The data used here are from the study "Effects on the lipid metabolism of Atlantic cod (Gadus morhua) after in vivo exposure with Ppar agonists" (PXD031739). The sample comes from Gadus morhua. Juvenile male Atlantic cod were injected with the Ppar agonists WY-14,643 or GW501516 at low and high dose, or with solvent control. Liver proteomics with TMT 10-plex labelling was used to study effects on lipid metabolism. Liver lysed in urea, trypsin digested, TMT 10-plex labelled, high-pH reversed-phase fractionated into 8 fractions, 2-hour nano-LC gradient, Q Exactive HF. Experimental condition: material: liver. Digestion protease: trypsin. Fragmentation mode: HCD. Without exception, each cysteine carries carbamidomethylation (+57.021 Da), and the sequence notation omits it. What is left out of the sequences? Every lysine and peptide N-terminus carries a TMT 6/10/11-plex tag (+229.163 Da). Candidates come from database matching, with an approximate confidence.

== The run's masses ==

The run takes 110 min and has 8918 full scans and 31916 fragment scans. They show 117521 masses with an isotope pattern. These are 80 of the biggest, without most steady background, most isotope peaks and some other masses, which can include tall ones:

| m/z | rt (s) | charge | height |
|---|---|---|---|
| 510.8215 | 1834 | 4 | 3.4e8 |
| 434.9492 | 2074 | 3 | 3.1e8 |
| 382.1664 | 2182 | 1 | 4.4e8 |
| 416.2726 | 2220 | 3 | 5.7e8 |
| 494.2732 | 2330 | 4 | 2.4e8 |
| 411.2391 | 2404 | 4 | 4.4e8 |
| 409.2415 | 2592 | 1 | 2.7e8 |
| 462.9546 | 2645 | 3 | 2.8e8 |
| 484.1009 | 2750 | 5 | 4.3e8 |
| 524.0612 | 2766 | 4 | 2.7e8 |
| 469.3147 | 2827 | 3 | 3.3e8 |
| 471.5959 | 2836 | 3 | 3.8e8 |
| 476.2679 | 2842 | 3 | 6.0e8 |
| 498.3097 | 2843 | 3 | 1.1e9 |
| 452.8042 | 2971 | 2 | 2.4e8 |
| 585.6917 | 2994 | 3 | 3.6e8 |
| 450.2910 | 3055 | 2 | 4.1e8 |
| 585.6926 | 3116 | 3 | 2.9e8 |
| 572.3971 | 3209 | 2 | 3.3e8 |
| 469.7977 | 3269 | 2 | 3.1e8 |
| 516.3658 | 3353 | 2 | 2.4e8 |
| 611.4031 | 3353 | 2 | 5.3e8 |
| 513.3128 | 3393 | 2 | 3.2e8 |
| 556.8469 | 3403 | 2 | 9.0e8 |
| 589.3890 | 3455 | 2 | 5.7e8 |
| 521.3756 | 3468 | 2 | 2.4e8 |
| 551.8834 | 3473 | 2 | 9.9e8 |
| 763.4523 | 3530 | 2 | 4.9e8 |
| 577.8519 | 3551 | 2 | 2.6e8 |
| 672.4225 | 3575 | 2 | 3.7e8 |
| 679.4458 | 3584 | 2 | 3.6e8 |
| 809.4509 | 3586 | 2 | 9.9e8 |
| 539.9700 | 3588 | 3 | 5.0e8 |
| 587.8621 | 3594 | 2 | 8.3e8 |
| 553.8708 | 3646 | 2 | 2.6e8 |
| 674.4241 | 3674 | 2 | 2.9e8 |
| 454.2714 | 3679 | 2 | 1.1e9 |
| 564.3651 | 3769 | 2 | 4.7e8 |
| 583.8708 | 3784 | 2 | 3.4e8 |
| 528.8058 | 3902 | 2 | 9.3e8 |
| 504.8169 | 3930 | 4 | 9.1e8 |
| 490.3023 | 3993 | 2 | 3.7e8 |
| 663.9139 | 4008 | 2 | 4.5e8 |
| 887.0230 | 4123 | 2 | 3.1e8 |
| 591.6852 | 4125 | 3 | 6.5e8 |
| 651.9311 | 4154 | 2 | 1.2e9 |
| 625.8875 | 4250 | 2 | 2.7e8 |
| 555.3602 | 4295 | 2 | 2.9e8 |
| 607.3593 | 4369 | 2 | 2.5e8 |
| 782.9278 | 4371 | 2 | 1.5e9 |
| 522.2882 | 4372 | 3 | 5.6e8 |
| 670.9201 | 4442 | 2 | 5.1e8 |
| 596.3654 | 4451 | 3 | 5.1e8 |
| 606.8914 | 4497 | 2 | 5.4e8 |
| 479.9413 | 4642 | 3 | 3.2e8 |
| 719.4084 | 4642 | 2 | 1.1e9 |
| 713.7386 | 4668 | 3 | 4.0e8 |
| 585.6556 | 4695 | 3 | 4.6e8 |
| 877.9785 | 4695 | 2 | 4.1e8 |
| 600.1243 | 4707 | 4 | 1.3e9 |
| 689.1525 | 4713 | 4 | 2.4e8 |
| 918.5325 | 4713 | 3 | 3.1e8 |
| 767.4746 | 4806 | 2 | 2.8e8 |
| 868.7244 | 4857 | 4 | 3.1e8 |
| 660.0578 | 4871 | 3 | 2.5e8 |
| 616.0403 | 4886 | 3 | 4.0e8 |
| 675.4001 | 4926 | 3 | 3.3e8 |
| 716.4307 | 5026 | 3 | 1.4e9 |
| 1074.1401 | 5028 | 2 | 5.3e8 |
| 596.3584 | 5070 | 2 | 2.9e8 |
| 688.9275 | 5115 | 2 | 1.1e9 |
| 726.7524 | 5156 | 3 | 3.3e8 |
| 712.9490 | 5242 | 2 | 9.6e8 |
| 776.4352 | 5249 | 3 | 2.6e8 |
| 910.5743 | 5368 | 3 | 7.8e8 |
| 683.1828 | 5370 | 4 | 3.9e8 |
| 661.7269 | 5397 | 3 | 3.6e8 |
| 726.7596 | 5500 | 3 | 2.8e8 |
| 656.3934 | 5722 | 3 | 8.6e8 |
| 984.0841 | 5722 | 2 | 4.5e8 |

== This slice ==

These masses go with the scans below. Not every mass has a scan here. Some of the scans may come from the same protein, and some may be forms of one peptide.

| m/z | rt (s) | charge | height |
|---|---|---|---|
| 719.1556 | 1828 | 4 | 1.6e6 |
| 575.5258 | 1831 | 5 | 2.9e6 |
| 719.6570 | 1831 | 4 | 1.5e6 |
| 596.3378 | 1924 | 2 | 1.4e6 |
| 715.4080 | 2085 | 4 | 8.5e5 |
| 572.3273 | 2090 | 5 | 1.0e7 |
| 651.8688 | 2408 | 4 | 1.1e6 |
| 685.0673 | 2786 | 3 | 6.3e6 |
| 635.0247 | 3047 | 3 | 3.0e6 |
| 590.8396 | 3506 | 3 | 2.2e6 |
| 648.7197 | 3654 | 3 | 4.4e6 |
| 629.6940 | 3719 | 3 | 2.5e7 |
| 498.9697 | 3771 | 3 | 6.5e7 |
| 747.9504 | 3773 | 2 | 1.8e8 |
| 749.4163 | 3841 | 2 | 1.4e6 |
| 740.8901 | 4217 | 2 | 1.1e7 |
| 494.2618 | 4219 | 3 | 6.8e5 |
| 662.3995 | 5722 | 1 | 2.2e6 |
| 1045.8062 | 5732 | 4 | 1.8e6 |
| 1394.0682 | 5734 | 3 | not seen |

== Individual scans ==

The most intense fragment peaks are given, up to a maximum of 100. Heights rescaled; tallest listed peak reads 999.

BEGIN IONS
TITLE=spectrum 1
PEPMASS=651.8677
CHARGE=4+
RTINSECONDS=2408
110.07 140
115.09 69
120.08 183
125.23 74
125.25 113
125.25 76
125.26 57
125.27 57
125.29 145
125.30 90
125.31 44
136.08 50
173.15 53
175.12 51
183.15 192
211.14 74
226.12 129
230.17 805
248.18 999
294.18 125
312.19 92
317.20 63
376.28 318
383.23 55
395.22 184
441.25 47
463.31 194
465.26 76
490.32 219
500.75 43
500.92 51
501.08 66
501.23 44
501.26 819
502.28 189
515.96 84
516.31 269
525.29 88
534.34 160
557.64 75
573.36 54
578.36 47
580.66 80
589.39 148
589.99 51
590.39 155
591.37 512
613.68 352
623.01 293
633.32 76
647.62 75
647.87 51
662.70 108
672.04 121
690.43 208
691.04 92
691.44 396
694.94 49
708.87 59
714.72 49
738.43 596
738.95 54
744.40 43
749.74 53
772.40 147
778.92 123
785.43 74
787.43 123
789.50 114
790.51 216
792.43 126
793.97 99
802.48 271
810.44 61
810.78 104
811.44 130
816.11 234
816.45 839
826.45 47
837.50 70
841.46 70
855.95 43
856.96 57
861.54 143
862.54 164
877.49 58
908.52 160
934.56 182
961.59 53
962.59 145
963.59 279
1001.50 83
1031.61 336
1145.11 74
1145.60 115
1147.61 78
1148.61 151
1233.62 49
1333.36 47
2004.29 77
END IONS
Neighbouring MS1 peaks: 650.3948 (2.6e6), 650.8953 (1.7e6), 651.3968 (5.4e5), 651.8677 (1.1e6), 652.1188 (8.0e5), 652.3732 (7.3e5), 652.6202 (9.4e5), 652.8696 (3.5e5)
Hits:
1. SGQMRPDQSKPPVFGASK | 99%
Peak identities: {"120.08": "imm(F)", "230.17": "cleaved tag", "294.18": "int PPV", "317.20": "b1", "376.28": "y1", "395.22": "b5^2", "441.25": "int PPVF", "463.31": "y2", "501.26": "b7^2", "502.28": "b3", "516.31": "y8^2", "525.29": "b10^3", "534.34": "y3", "557.64": "b11^3", "573.36": "y4-H2O", "589.99": "b12^3", "591.37": "y4", "623.01": "b13^3", "633.32": "b4", "647.62": "precursor-NH3^4", "647.87": "precursor-NH3^4 iso1", "672.04": "b14^3", "691.04": "b15^3", "694.94": "y9^2", "714.72": "b16^3", "738.43": "y5", "772.40": "b5-NH3", "778.92": "b10-NH3^2", "785.43": "int PDQSK", "787.43": "b10^2", "793.97": "y11-NH3^2", "802.48": "y11^2", "837.50": "y6", "908.52": "y13^2", "934.56": "y7", "1001.50": "b7", "1031.61": "y8"}

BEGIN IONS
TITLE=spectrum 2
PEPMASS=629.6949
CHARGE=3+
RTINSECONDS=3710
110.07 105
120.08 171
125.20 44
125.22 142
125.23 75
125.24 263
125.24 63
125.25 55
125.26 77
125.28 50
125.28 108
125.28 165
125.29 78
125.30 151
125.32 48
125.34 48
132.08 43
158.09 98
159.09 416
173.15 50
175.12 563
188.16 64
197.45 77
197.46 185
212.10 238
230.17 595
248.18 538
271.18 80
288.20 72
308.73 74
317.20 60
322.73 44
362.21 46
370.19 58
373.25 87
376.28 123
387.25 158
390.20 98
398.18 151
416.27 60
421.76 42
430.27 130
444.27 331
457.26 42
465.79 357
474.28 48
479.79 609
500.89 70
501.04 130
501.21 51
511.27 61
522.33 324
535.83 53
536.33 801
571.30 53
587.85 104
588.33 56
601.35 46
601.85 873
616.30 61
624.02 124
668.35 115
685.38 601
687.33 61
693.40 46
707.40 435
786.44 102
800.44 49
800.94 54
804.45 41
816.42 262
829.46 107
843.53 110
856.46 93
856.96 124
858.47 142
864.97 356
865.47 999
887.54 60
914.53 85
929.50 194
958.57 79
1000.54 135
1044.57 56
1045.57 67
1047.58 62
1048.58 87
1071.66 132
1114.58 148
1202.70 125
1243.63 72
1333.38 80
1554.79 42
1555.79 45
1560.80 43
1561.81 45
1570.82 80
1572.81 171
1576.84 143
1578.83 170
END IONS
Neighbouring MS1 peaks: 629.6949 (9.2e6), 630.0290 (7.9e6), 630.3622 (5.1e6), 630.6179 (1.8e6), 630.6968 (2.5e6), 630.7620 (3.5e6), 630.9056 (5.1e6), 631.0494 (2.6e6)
Hits:
1. GKENALMPNWLR | 99%
Peak identities: {"158.09": "y1-NH3", "159.09": "imm(W)", "175.12": "y1", "212.10": "int PN", "230.17": "cleaved tag", "271.18": "y2-NH3", "288.20": "y2", "322.73": "b2^2", "387.25": "b3^2", "398.18": "int PNW", "444.27": "b4^2", "457.26": "y3-NH3", "474.28": "y3", "479.79": "b5^2", "511.27": "int PNWL", "536.33": "b6^2", "571.30": "y4-NH3", "588.33": "y4", "601.35": "int KEN", "601.85": "b7^2", "624.02": "precursor-NH3^3", "668.35": "y5-NH3", "685.38": "y5", "707.40": "b9^2", "800.44": "b10^2", "800.94": "y11^2", "816.42": "y6", "887.54": "b4", "929.50": "y7", "958.57": "b5", "1000.54": "y8", "1071.66": "b6", "1114.58": "y9", "1202.70": "b7", "1243.63": "y10"}

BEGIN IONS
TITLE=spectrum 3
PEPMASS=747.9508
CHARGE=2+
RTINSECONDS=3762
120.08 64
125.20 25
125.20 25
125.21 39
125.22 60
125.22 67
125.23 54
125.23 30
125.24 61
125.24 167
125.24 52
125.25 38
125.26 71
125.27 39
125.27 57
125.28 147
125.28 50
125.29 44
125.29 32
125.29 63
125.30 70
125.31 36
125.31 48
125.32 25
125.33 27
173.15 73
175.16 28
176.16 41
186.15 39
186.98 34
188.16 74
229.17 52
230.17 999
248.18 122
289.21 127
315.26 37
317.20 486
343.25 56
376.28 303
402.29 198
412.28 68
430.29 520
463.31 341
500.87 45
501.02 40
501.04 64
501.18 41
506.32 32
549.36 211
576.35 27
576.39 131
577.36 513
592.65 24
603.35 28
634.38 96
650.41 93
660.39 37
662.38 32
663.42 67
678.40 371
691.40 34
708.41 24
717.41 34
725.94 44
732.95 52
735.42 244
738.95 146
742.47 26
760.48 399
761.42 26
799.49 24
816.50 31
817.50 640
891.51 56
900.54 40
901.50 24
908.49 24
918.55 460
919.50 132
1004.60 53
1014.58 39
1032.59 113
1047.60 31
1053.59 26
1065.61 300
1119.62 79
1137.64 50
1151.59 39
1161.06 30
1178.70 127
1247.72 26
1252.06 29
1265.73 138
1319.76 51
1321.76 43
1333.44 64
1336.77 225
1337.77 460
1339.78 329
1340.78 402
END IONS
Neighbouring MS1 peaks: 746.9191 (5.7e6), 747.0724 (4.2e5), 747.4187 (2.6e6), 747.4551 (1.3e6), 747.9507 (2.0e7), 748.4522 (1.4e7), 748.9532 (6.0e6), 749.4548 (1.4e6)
Hits:
1. SLFTGPSLSK | 99%
Peak identities: {"120.08": "imm(F)", "230.17": "cleaved tag", "289.21": "a1", "317.20": "b1", "376.28": "y1", "402.29": "a2", "412.28": "b2-H2O", "430.29": "b2", "463.31": "y2", "549.36": "a3", "576.39": "y3", "577.36": "b3", "650.41": "a4", "660.39": "b4-H2O", "663.42": "y4", "678.40": "b4", "717.41": "b5-H2O", "735.42": "b5", "738.95": "precursor-H2O^2", "742.47": "y5-H2O", "760.48": "y5", "799.49": "y6-H2O", "817.50": "y6", "891.51": "a7", "900.54": "y7-H2O", "901.50": "b7-H2O", "918.55": "y7", "919.50": "b7", "1004.60": "a8", "1014.58": "b8-H2O", "1032.59": "b8", "1047.60": "y8-H2O", "1065.61": "y8", "1119.62": "b9", "1178.70": "y9"}

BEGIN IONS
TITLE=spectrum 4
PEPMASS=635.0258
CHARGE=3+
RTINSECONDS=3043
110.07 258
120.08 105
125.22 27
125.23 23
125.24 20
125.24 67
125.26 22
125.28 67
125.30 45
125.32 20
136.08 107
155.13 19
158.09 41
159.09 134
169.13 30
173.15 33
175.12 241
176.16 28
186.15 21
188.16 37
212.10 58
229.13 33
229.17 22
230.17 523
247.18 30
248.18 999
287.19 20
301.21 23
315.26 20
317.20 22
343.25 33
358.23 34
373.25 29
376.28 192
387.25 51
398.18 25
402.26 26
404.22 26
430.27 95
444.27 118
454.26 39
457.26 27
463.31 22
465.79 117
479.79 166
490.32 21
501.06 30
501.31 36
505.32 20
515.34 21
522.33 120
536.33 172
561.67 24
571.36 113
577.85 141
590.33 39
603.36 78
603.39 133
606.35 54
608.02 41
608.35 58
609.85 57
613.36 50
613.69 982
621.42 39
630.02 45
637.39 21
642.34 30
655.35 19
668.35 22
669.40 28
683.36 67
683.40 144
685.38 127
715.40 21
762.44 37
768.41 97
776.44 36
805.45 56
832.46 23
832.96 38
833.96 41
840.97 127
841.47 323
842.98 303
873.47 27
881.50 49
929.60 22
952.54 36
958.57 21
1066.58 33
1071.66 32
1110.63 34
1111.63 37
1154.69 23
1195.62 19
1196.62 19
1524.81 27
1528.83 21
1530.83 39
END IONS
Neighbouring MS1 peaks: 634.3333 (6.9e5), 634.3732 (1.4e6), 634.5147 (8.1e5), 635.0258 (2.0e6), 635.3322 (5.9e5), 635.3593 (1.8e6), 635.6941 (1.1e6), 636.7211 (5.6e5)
Against scan 2, this peptide measures about 15.99 Da heavier. The peaks in common include that scan's b3^2, b4^2, b5, b5^2, b6, b6^2, y1 and y5. Shifted by that mass, divided by the ion's charge: that scan's b7^2 to 609.85, b9^2 to 715.40.
Hits:
1. GKENALM[+15.9949]PNWLR | 99%
Peak identities: {"158.09": "y1-NH3", "159.09": "imm(W)", "175.12": "y1", "229.13": "y3-NH3^2", "230.17": "cleaved tag", "287.19": "b1", "387.25": "b3^2", "444.27": "b4^2", "457.26": "y3-NH3", "479.79": "b5^2", "536.33": "b6^2", "609.85": "b7^2", "613.69": "precursor-CH4SO^3", "668.35": "y5-NH3", "685.38": "y5", "715.40": "b9^2", "768.41": "y6-CH4SO", "881.50": "y7-CH4SO", "952.54": "y8-CH4SO", "958.57": "b5", "1066.58": "y9-CH4SO", "1071.66": "b6", "1154.69": "b7-CH4SO", "1195.62": "y10-CH4SO", "1196.62": "y10-CH4SO iso1"}

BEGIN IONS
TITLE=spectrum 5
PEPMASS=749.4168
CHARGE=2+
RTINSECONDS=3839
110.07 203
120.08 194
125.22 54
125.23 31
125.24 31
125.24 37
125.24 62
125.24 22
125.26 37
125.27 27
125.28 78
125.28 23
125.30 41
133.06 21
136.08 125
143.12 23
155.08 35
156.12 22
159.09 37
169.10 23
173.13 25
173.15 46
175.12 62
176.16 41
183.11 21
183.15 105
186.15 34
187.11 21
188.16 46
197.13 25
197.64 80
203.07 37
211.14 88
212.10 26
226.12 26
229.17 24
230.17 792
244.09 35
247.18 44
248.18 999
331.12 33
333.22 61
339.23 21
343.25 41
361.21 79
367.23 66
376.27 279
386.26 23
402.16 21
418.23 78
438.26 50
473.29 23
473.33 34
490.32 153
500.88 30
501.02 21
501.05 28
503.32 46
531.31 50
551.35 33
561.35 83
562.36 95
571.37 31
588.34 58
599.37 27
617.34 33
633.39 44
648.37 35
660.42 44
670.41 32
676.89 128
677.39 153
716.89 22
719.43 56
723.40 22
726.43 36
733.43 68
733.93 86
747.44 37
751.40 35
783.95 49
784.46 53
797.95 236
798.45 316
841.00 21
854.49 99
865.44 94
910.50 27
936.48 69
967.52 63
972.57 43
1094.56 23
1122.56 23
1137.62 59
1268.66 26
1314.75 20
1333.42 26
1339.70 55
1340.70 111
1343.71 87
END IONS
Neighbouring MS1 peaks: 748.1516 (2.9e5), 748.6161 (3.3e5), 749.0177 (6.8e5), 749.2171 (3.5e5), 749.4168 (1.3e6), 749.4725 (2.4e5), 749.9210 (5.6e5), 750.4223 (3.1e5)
Hits:
1. MGLGYNAWK | 99%
Peak identities: {"136.08": "imm(Y)", "159.09": "imm(W)", "230.17": "cleaved tag", "333.22": "a1", "361.21": "b1", "376.27": "y1", "418.23": "b2", "503.32": "a3", "531.31": "b3", "562.36": "y2", "588.34": "b4", "633.39": "y3", "723.40": "a5", "747.44": "y4", "751.40": "b5", "865.44": "b6", "910.50": "y5", "936.48": "b7", "967.52": "y6", "1094.56": "a8", "1122.56": "b8", "1137.62": "y8"}

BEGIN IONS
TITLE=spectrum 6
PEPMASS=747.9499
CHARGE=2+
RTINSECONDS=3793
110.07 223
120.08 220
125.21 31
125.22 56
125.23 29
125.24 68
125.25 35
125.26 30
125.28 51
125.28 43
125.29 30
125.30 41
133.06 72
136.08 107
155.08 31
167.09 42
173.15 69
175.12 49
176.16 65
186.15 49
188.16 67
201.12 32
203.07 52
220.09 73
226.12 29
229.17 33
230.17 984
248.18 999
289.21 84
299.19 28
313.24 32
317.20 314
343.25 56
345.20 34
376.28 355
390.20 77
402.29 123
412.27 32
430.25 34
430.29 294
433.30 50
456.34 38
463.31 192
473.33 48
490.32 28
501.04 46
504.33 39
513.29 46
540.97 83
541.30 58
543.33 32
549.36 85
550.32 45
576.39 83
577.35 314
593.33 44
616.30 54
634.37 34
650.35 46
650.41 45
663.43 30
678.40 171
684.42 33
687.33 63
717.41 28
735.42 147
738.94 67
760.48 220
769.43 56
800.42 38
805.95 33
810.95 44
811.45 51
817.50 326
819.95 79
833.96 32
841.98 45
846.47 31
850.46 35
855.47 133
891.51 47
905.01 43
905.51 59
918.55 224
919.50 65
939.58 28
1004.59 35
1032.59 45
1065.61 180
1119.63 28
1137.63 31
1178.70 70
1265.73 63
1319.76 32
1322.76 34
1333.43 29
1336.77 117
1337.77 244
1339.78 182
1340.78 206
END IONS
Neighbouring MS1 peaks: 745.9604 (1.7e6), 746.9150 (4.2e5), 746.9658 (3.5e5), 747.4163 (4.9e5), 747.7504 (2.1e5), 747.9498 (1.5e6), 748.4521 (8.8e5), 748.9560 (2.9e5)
Same precursor as scan 3. The peaks in common include that scan's y2, y3, y4, y5, y6, y7, y8 and y9.
Hits:
1. SLFTGPSLSK | 99%
Peak identities: {"120.08": "imm(F)", "230.17": "cleaved tag", "289.21": "a1", "317.20": "b1", "376.28": "y1", "402.29": "a2", "412.27": "b2-H2O", "430.29": "b2", "463.31": "y2", "549.36": "a3", "576.39": "y3", "577.35": "b3", "650.41": "a4", "663.43": "y4", "678.40": "b4", "717.41": "b5-H2O", "735.42": "b5", "738.94": "precursor-H2O^2", "760.48": "y5", "817.50": "y6", "891.51": "a7", "918.55": "y7", "919.50": "b7", "1004.59": "a8", "1032.59": "b8", "1065.61": "y8", "1119.63": "b9", "1178.70": "y9"}

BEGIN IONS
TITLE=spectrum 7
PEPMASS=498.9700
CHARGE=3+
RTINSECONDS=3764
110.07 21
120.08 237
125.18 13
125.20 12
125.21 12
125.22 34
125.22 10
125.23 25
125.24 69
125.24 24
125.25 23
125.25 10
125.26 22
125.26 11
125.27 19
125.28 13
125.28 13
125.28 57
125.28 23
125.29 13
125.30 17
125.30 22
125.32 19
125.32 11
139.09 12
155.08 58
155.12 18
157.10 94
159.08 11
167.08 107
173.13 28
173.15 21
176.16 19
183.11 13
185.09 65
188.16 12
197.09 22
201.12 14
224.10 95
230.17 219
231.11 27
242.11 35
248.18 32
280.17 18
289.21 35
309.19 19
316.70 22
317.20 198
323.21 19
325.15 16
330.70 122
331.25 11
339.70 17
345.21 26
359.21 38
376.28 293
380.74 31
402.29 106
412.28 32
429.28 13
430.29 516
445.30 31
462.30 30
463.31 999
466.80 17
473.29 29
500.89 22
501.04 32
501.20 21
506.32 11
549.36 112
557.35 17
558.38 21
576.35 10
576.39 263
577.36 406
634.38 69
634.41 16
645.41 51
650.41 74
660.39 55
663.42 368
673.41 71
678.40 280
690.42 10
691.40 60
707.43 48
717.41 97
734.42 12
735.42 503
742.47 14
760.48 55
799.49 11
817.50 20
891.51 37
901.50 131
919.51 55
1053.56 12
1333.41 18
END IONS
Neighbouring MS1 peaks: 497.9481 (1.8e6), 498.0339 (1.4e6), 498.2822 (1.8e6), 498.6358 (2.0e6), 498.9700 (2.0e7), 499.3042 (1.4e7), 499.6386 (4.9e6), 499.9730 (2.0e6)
The same neutral mass as scan 3, at another charge and at about the same time. The peaks in common include that scan's b5, b7, y1, y2, y3, y4, y5 and y6.
Hits:
1. SLFTGPSLSK | 99%
Peak identities: {"120.08": "imm(F)", "155.08": "int GP", "157.10": "int PS-CO", "159.08": "int TG", "167.08": "int PS-H2O", "173.13": "int SL-CO", "183.11": "int SL-H2O", "185.09": "int PS", "201.12": "int SL", "224.10": "int GPS-H2O", "230.17": "cleaved tag", "242.11": "int GPS", "289.21": "a1", "317.20": "b1", "323.21": "y4-H2O^2", "376.28": "y1", "380.74": "y5^2", "402.29": "a2", "412.28": "b2-H2O", "430.29": "b2", "445.30": "y2-H2O", "463.31": "y2", "549.36": "a3", "558.38": "y3-H2O", "576.39": "y3", "577.36": "b3", "645.41": "y4-H2O", "650.41": "a4", "660.39": "b4-H2O", "663.42": "y4", "678.40": "b4", "707.43": "a5", "717.41": "b5-H2O", "735.42": "b5", "742.47": "y5-H2O", "760.48": "y5", "799.49": "y6-H2O", "817.50": "y6", "891.51": "a7", "901.50": "b7-H2O", "919.51": "b7"}

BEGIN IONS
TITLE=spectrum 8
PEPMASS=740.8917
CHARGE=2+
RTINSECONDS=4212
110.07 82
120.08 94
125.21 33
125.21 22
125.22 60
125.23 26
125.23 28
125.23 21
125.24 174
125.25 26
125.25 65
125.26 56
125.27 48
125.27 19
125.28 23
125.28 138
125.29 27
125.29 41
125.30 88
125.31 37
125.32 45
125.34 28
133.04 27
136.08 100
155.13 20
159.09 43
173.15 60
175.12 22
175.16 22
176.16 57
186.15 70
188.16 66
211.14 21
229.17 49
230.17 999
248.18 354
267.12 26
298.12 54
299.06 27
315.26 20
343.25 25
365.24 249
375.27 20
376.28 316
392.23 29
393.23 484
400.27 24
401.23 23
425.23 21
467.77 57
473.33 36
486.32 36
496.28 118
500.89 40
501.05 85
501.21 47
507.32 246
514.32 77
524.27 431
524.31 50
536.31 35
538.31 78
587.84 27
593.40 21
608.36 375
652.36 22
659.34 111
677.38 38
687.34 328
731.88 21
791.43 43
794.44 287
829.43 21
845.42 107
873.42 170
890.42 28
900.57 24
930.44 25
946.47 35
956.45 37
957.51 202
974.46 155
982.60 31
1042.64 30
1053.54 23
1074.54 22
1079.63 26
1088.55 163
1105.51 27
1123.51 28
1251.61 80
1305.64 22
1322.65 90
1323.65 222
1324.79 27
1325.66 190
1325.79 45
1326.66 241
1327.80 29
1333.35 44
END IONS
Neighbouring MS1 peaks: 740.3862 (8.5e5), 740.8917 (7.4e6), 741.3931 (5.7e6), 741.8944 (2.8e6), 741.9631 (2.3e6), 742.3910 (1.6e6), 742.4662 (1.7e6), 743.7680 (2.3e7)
Hits:
1. YMYWTMK | 99%
Peak identities: {"136.08": "imm(Y)", "159.09": "imm(W)", "230.17": "cleaved tag", "365.24": "a1", "376.28": "y1", "393.23": "b1", "496.28": "a2", "507.32": "y2", "524.27": "b2", "608.36": "y3", "659.34": "a3", "687.34": "b3", "731.88": "precursor-H2O^2", "794.44": "y4", "845.42": "a4", "873.42": "b4", "946.47": "a5", "956.45": "b5-H2O", "957.51": "y5", "974.46": "b5", "1088.55": "y6", "1105.51": "b6"}

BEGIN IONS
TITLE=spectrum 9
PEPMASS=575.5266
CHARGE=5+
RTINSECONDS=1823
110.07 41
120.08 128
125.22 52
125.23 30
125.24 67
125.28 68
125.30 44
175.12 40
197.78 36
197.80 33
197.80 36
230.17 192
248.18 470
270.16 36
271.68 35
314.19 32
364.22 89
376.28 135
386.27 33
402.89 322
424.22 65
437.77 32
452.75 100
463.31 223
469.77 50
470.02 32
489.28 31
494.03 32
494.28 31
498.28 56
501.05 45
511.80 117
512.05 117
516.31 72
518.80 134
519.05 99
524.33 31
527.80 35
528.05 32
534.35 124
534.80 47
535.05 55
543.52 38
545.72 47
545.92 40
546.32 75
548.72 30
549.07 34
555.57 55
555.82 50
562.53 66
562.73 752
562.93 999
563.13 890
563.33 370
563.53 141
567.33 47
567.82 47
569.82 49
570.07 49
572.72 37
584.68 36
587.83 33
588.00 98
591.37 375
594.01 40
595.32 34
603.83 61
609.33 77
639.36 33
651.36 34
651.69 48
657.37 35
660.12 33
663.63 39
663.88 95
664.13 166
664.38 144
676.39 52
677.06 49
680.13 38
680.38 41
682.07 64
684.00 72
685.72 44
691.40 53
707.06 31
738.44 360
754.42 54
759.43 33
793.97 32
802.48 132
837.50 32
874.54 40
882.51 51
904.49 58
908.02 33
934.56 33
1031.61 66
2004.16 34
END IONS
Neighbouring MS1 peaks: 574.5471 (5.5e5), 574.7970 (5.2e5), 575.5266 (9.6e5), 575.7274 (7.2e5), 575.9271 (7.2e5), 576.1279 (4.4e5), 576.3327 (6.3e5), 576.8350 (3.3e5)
Against scan 1, the neutral mass is about 269.15 Da heavier. The peaks in common include scan 1's y3, y4, y5, y6, y7, y8, y8^2 and y11^2.
Hits:
1. RPSGQM[+15.9949]RPDQSKPPVFGASK | 99%
Peak identities: {"120.08": "imm(F)", "230.17": "cleaved tag", "314.19": "b4^2", "376.28": "y1", "386.27": "b1", "424.22": "b9^3", "463.31": "y2", "516.31": "y8^2", "534.35": "y3", "562.73": "precursor-CH4SO^5", "562.93": "precursor-CH4SO^5 iso1", "563.13": "precursor-CH4SO^5 iso2", "563.33": "precursor-CH4SO^5 iso3", "591.37": "y4", "738.44": "y5", "793.97": "y11-NH3^2", "802.48": "y11^2", "837.50": "y6", "934.56": "y7", "1031.61": "y8"}

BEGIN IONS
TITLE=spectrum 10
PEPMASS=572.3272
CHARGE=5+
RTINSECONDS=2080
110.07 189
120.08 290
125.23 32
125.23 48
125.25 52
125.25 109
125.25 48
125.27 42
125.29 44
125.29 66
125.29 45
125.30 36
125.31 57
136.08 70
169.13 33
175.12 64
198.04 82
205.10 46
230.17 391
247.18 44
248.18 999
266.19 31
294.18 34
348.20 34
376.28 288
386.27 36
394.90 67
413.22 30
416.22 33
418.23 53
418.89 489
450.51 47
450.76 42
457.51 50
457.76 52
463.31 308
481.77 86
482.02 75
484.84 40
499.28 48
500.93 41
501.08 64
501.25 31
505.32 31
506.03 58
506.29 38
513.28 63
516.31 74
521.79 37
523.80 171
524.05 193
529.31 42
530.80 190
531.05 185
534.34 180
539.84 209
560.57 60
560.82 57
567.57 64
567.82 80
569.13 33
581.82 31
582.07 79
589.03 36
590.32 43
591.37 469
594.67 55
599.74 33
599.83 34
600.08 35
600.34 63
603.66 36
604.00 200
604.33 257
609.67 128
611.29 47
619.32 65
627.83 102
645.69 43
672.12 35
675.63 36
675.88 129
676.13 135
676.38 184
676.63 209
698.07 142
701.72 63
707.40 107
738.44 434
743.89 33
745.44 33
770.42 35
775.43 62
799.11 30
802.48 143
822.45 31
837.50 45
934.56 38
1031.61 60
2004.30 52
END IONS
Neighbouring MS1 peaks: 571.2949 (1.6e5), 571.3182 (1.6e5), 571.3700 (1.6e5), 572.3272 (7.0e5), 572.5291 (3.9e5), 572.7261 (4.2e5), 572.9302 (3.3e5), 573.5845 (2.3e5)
Compared with scan 9, the neutral mass is about 16.00 Da lighter. Shared peaks include scan 9's y3, y4, y5, y6, y7, y8, y8^2 and y11^2. Shifted by that mass, divided by the ion's charge: that scan's b9^3 to 418.89.
Hits:
1. RPSGQMRPDQSKPPVFGASK | 98%
Peak identities: {"120.08": "imm(F)", "230.17": "cleaved tag", "294.18": "int PPV", "348.20": "b7^3", "376.28": "y1", "386.27": "b1", "418.89": "b9^3", "463.31": "y2", "513.28": "b7-NH3^2", "516.31": "y8^2", "521.79": "b7^2", "534.34": "y3", "591.37": "y4", "609.67": "b12^3", "619.32": "b9-NH3^2", "627.83": "b9^2", "701.72": "y15^3", "707.40": "b15^3", "738.44": "y5", "775.43": "b17^3", "799.11": "b18^3", "802.48": "y11^2", "837.50": "y6", "934.56": "y7", "1031.61": "y8"}

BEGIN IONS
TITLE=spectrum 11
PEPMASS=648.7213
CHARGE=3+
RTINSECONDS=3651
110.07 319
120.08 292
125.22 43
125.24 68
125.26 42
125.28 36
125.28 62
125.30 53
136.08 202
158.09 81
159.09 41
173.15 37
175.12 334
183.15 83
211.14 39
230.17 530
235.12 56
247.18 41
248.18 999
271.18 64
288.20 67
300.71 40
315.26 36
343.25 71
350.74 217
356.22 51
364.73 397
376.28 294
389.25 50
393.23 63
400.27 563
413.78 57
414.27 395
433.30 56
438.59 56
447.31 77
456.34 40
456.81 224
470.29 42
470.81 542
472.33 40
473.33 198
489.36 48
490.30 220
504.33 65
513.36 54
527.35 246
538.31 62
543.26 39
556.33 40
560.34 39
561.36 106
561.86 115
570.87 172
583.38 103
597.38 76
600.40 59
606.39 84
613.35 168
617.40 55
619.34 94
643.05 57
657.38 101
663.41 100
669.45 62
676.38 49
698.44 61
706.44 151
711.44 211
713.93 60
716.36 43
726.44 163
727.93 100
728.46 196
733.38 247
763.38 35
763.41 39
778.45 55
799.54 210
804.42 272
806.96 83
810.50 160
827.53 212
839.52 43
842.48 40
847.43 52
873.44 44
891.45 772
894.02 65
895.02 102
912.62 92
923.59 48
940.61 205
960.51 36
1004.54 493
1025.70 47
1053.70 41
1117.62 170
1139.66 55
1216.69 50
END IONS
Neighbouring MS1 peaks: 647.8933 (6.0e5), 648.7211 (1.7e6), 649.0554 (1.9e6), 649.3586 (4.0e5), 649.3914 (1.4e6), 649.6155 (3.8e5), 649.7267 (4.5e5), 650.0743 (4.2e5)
Hits:
1. RTLQVLLSANETTLR | 99%
Peak identities: {"158.09": "y1-NH3", "175.12": "y1", "230.17": "cleaved tag", "271.18": "y2-NH3", "288.20": "y2", "300.71": "b3^2", "356.22": "b4-NH3^2", "364.73": "b4^2", "389.25": "y3", "414.27": "b5^2", "470.29": "b2-NH3", "470.81": "b6^2", "490.30": "y4", "527.35": "b7^2", "561.86": "b8-H2O^2", "570.87": "b8^2", "583.38": "b3-NH3", "597.38": "b9-H2O^2", "600.40": "b3", "606.39": "b9^2", "619.34": "y5", "643.05": "precursor-NH3^3", "663.41": "b10^2", "711.44": "b4-NH3", "716.36": "y6-NH3", "727.93": "b11^2", "728.46": "b4", "733.38": "y6", "778.45": "b12^2", "799.54": "a5", "804.42": "y7", "810.50": "b5-NH3", "827.53": "b5", "873.44": "y8-H2O", "891.45": "y8", "912.62": "a6", "923.59": "b6-NH3", "940.61": "b6", "1004.54": "y9", "1025.70": "a7", "1053.70": "b7", "1117.62": "y10", "1216.69": "y11"}

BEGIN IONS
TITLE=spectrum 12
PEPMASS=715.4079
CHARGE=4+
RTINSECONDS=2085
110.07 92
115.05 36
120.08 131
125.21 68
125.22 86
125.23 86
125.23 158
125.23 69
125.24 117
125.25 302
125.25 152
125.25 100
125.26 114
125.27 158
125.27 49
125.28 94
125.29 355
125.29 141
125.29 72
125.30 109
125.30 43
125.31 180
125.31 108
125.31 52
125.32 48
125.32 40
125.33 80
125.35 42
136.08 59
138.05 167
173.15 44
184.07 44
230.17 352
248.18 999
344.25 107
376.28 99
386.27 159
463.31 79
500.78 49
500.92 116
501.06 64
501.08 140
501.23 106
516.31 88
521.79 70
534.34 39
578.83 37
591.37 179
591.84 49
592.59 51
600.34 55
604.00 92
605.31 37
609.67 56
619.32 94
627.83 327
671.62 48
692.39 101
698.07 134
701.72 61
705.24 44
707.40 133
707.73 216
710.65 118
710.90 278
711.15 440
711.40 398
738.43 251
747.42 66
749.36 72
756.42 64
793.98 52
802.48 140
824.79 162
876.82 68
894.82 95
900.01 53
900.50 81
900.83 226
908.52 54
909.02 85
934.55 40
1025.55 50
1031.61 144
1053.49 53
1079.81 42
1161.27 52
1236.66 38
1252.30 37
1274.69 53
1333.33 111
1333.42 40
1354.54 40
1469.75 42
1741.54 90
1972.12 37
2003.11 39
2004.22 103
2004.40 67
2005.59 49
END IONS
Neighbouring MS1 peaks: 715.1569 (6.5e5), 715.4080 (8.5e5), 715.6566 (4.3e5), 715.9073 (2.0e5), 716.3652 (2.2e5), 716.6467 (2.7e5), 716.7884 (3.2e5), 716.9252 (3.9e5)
Hits:
1. RPSGQMRPDQSKPPVFGASK as its M+1 isotope | 99%
Peak identities: {"120.08": "imm(F)", "230.17": "cleaved tag", "376.28": "y1", "386.27": "b1", "463.31": "y2", "516.31": "y8^2", "521.79": "b7^2", "534.34": "y3", "591.37": "y4", "609.67": "b12^3", "619.32": "b9-NH3^2", "627.83": "b9^2", "701.72": "y15^3", "707.40": "b15^3", "707.73": "b15^3 iso1", "710.65": "precursor-H2O^4", "710.90": "precursor-NH3^4", "711.15": "precursor-NH3^4 iso1", "711.40": "precursor-NH3^4 iso2", "738.43": "y5", "756.42": "b16^3", "793.98": "y11-NH3^2", "802.48": "y11^2", "824.79": "y19^3", "900.01": "y13-NH3^2", "908.52": "y13^2", "909.02": "y13^2 iso1", "934.55": "y7", "1025.55": "b7-NH3", "1031.61": "y8", "1469.75": "b11", "1972.12": "y14", "2003.11": "b14-H2O"}

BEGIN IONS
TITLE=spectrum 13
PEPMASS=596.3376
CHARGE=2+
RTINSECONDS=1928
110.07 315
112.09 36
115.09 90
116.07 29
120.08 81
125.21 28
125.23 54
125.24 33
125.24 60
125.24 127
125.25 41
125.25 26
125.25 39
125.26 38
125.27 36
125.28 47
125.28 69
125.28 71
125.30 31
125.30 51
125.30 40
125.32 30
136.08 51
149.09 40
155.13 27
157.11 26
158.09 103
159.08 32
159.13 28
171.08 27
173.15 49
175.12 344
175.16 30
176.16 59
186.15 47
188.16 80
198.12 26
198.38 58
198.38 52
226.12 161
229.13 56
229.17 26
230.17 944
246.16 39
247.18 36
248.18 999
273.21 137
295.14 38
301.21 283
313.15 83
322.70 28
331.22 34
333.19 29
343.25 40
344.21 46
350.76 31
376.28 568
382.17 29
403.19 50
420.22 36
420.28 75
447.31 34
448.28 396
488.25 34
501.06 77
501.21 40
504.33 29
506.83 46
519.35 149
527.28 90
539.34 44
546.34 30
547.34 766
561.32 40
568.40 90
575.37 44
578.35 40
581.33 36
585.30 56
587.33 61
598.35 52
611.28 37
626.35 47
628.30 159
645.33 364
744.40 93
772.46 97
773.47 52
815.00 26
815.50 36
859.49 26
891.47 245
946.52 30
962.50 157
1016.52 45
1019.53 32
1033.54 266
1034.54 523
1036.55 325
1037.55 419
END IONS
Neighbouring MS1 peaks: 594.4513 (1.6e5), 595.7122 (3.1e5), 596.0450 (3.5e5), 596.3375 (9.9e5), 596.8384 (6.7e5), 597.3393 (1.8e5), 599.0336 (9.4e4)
Hits:
1. AFVPQSSAR | 99%
Peak identities: {"112.09": "imm(R-NH3)", "120.08": "imm(F)", "157.11": "y1-H2O", "158.09": "y1-NH3", "175.12": "y1", "229.13": "y2-NH3", "230.17": "cleaved tag", "246.16": "y2", "273.21": "a1", "295.14": "int PQS-H2O", "301.21": "b1", "313.15": "int PQS", "333.19": "y3", "403.19": "y4-NH3", "420.22": "y4", "420.28": "a2", "448.28": "b2", "519.35": "a3", "547.34": "b3", "587.33": "precursor-H2O^2", "628.30": "y6-NH3", "645.33": "y6", "744.40": "y7", "772.46": "b5", "859.49": "b6", "891.47": "y8", "946.52": "b7"}

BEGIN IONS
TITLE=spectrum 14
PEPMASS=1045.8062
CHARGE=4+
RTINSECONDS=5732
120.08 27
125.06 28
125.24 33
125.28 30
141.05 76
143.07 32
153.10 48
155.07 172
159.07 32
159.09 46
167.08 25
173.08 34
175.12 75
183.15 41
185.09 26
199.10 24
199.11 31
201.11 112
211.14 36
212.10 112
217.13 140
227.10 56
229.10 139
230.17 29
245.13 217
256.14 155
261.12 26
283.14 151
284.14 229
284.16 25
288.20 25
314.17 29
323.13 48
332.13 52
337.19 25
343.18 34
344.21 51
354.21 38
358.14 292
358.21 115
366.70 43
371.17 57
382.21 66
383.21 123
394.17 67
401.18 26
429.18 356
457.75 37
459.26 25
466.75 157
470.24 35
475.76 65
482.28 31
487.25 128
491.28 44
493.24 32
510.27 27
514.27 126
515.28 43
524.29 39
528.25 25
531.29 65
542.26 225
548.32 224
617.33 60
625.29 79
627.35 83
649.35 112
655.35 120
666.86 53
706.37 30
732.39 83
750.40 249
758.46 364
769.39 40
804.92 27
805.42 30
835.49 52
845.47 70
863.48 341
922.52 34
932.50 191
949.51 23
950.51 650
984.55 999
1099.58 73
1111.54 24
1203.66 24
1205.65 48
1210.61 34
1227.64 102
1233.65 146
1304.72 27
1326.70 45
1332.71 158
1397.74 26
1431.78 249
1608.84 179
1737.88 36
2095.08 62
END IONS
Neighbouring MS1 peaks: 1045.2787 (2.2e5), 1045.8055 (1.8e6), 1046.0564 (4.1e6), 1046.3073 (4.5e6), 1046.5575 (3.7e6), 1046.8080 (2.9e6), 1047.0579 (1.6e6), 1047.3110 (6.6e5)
Hits:
1. NFGTTISPWVVPMEALLPFIEPNAVQDPEPLPYLR | 99%
Peak identities: {"120.08": "imm(F)", "159.09": "imm(W)", "167.08": "int SP-H2O", "175.12": "y1", "183.15": "int LP-CO", "185.09": "int SP", "199.11": "int EP-CO", "201.11": "int PM-CO", "211.14": "int LP", "212.10": "int PN", "217.13": "int PF-CO", "227.10": "int EP", "229.10": "int PM", "230.17": "cleaved tag", "245.13": "int PF", "256.14": "int PW-CO", "261.12": "int PY", "283.14": "int PNA", "284.14": "int PW", "288.20": "y2", "314.17": "int EAL", "332.13": "int MEA", "344.21": "b1", "358.14": "int PME", "358.21": "int LPF", "371.17": "int SPW", "382.21": "int PNAV", "383.21": "int PWV", "429.18": "int PMEA", "470.24": "int SPWV", "482.28": "int PWVV", "487.25": "int PFIE", "491.28": "b2", "510.27": "int PNAVQ", "531.29": "y4-NH3", "542.26": "int PMEAL", "548.32": "y4", "625.29": "int PNAVQD", "649.35": "b4", "655.35": "y11-NH3^2", "732.39": "b5-H2O", "750.40": "b5", "758.46": "y6", "804.92": "y14^2", "805.42": "y14^2 iso1", "835.49": "a6", "845.47": "b6-H2O", "863.48": "b6", "922.52": "a7", "932.50": "b7-H2O", "950.51": "b7", "984.55": "y8", "1099.58": "y9", "1205.65": "a9", "1210.61": "y10-NH3", "1227.64": "y10", "1233.65": "b9", "1304.72": "a10", "1326.70": "y11", "1332.71": "b10", "1397.74": "y12", "1431.78": "b11", "1608.84": "y14", "1737.88": "y15", "2095.08": "y18"}

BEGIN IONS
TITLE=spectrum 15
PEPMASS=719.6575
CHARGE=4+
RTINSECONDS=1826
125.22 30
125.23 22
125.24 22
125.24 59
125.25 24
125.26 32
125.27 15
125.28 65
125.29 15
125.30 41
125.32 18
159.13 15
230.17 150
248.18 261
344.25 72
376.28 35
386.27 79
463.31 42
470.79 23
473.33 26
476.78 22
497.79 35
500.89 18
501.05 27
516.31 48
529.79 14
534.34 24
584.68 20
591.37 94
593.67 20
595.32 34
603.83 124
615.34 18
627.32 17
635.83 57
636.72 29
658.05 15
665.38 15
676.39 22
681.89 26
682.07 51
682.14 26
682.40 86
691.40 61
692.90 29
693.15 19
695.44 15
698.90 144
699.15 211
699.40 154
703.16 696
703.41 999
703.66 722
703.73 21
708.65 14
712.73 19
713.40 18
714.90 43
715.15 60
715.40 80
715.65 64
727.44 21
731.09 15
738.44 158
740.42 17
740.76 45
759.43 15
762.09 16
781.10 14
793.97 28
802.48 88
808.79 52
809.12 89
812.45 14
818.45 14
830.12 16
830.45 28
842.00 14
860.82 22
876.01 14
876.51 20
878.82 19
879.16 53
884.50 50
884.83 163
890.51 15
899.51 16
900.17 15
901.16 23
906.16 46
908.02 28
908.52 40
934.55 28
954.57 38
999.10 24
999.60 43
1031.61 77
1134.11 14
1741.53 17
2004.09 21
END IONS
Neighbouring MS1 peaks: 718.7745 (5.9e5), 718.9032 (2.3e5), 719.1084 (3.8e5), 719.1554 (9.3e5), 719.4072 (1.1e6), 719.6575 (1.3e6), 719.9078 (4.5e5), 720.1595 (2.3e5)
Hits:
1. RPSGQM[+15.9949]RPDQSKPPVFGASK as its M+2 isotope | 90%
Peak identities: {"230.17": "cleaved tag", "376.28": "y1", "386.27": "b1", "463.31": "y2", "516.31": "y8^2", "529.79": "b7^2", "534.34": "y3", "591.37": "y4", "627.32": "b9-NH3^2", "635.83": "b9^2", "658.05": "y14^3", "703.16": "precursor-CH4SO^4", "703.41": "precursor-CH4SO^4 iso1", "703.66": "precursor-CH4SO^4 iso2", "712.73": "b15^3", "714.90": "precursor-NH3^4", "715.15": "precursor-NH3^4 iso1", "715.40": "precursor-NH3^4 iso2", "715.65": "precursor-NH3^4 iso3", "738.44": "y5", "793.97": "y11-NH3^2", "802.48": "y11^2", "830.12": "y19^3", "830.45": "y19^3 iso1", "908.52": "y13^2", "934.55": "y7", "1031.61": "y8"}

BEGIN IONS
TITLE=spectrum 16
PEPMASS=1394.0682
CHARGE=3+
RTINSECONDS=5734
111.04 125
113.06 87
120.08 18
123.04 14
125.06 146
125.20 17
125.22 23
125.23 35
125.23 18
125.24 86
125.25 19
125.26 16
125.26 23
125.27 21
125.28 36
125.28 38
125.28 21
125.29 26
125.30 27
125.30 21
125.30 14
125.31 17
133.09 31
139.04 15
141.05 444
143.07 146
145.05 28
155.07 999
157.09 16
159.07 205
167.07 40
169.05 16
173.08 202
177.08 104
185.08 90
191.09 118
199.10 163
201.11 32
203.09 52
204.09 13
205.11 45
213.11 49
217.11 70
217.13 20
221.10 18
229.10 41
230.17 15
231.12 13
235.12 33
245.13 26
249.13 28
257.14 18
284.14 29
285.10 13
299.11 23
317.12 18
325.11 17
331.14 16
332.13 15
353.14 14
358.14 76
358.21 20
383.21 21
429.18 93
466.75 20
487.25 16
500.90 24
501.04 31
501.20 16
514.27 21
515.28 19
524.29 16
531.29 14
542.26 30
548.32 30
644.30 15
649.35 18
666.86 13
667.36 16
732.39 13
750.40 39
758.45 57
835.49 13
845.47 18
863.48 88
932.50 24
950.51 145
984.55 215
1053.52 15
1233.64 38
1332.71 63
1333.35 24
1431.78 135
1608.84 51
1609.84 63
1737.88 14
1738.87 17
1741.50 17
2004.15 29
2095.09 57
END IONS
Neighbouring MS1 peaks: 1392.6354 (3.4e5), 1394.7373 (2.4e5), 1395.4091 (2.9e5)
Same neutral mass as scan 14, in a different charge state and at about the same time. Recurring here: scan 14's b10, b11, y4, y6, y8, y14, y15 and y18.
Hits:
1. NFGTTISPWVVPMEALLPFIEPNAVQDPEPLPYLR | 90%
Peak identities: {"120.08": "imm(F)", "230.17": "cleaved tag", "531.29": "y4-NH3", "548.32": "y4", "649.35": "b4", "732.39": "b5-H2O", "750.40": "b5", "758.45": "y6", "835.49": "a6", "845.47": "b6-H2O", "863.48": "b6", "932.50": "b7-H2O", "950.51": "b7", "984.55": "y8", "1233.64": "b9", "1332.71": "b10", "1431.78": "b11", "1608.84": "y14", "1609.84": "y14 iso1", "1737.88": "y15", "1738.87": "y15 iso1", "2095.09": "y18"}

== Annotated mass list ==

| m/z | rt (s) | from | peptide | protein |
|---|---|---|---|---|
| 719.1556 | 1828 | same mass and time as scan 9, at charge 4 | RPSGQM[+15.9949]RPDQSKPPVFGASK | FAH |
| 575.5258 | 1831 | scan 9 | RPSGQM[+15.9949]RPDQSKPPVFGASK | FAH |
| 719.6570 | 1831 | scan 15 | RPSGQM[+15.9949]RPDQSKPPVFGASK as its M+2 isotope | FAH |
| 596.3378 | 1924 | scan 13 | AFVPQSSAR | FAH |
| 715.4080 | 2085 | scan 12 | RPSGQMRPDQSKPPVFGASK as its M+1 isotope | FAH |
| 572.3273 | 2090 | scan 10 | RPSGQMRPDQSKPPVFGASK | FAH |
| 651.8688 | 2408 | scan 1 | SGQMRPDQSKPPVFGASK | FAH |
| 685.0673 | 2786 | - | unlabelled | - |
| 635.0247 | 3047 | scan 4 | GKENALM[+15.9949]PNWLR | FAH |
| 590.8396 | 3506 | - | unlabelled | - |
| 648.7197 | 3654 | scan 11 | RTLQVLLSANETTLR | FAH |
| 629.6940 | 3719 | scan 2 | GKENALMPNWLR | FAH |
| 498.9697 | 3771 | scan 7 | SLFTGPSLSK | FAH |
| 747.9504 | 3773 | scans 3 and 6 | SLFTGPSLSK | FAH |
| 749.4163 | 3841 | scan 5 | MGLGYNAWK | FAH |
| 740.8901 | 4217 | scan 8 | YMYWTMK | FAH |
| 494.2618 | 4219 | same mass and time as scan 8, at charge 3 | YMYWTMK | FAH |
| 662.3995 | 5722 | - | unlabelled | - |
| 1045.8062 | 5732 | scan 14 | NFGTTISPWVVPMEALLPFIEPNAVQDPEPLPYLR | FAH |
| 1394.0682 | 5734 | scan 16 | NFGTTISPWVVPMEALLPFIEPNAVQDPEPLPYLR | FAH |

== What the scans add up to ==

- Scans 1, 2, 3, 4, 5, 6, 7, 8, 9, 10, 11, 12, 13, 14, 15 and 16: 9 peptides of Fumarylacetoacetase (FAH, A0A8C5BUQ8). These scans cover residues 48-57, 71-79, 83-97, 107-115, 144-155, 176-195, 255-289 and 325-331 of its 422 residues.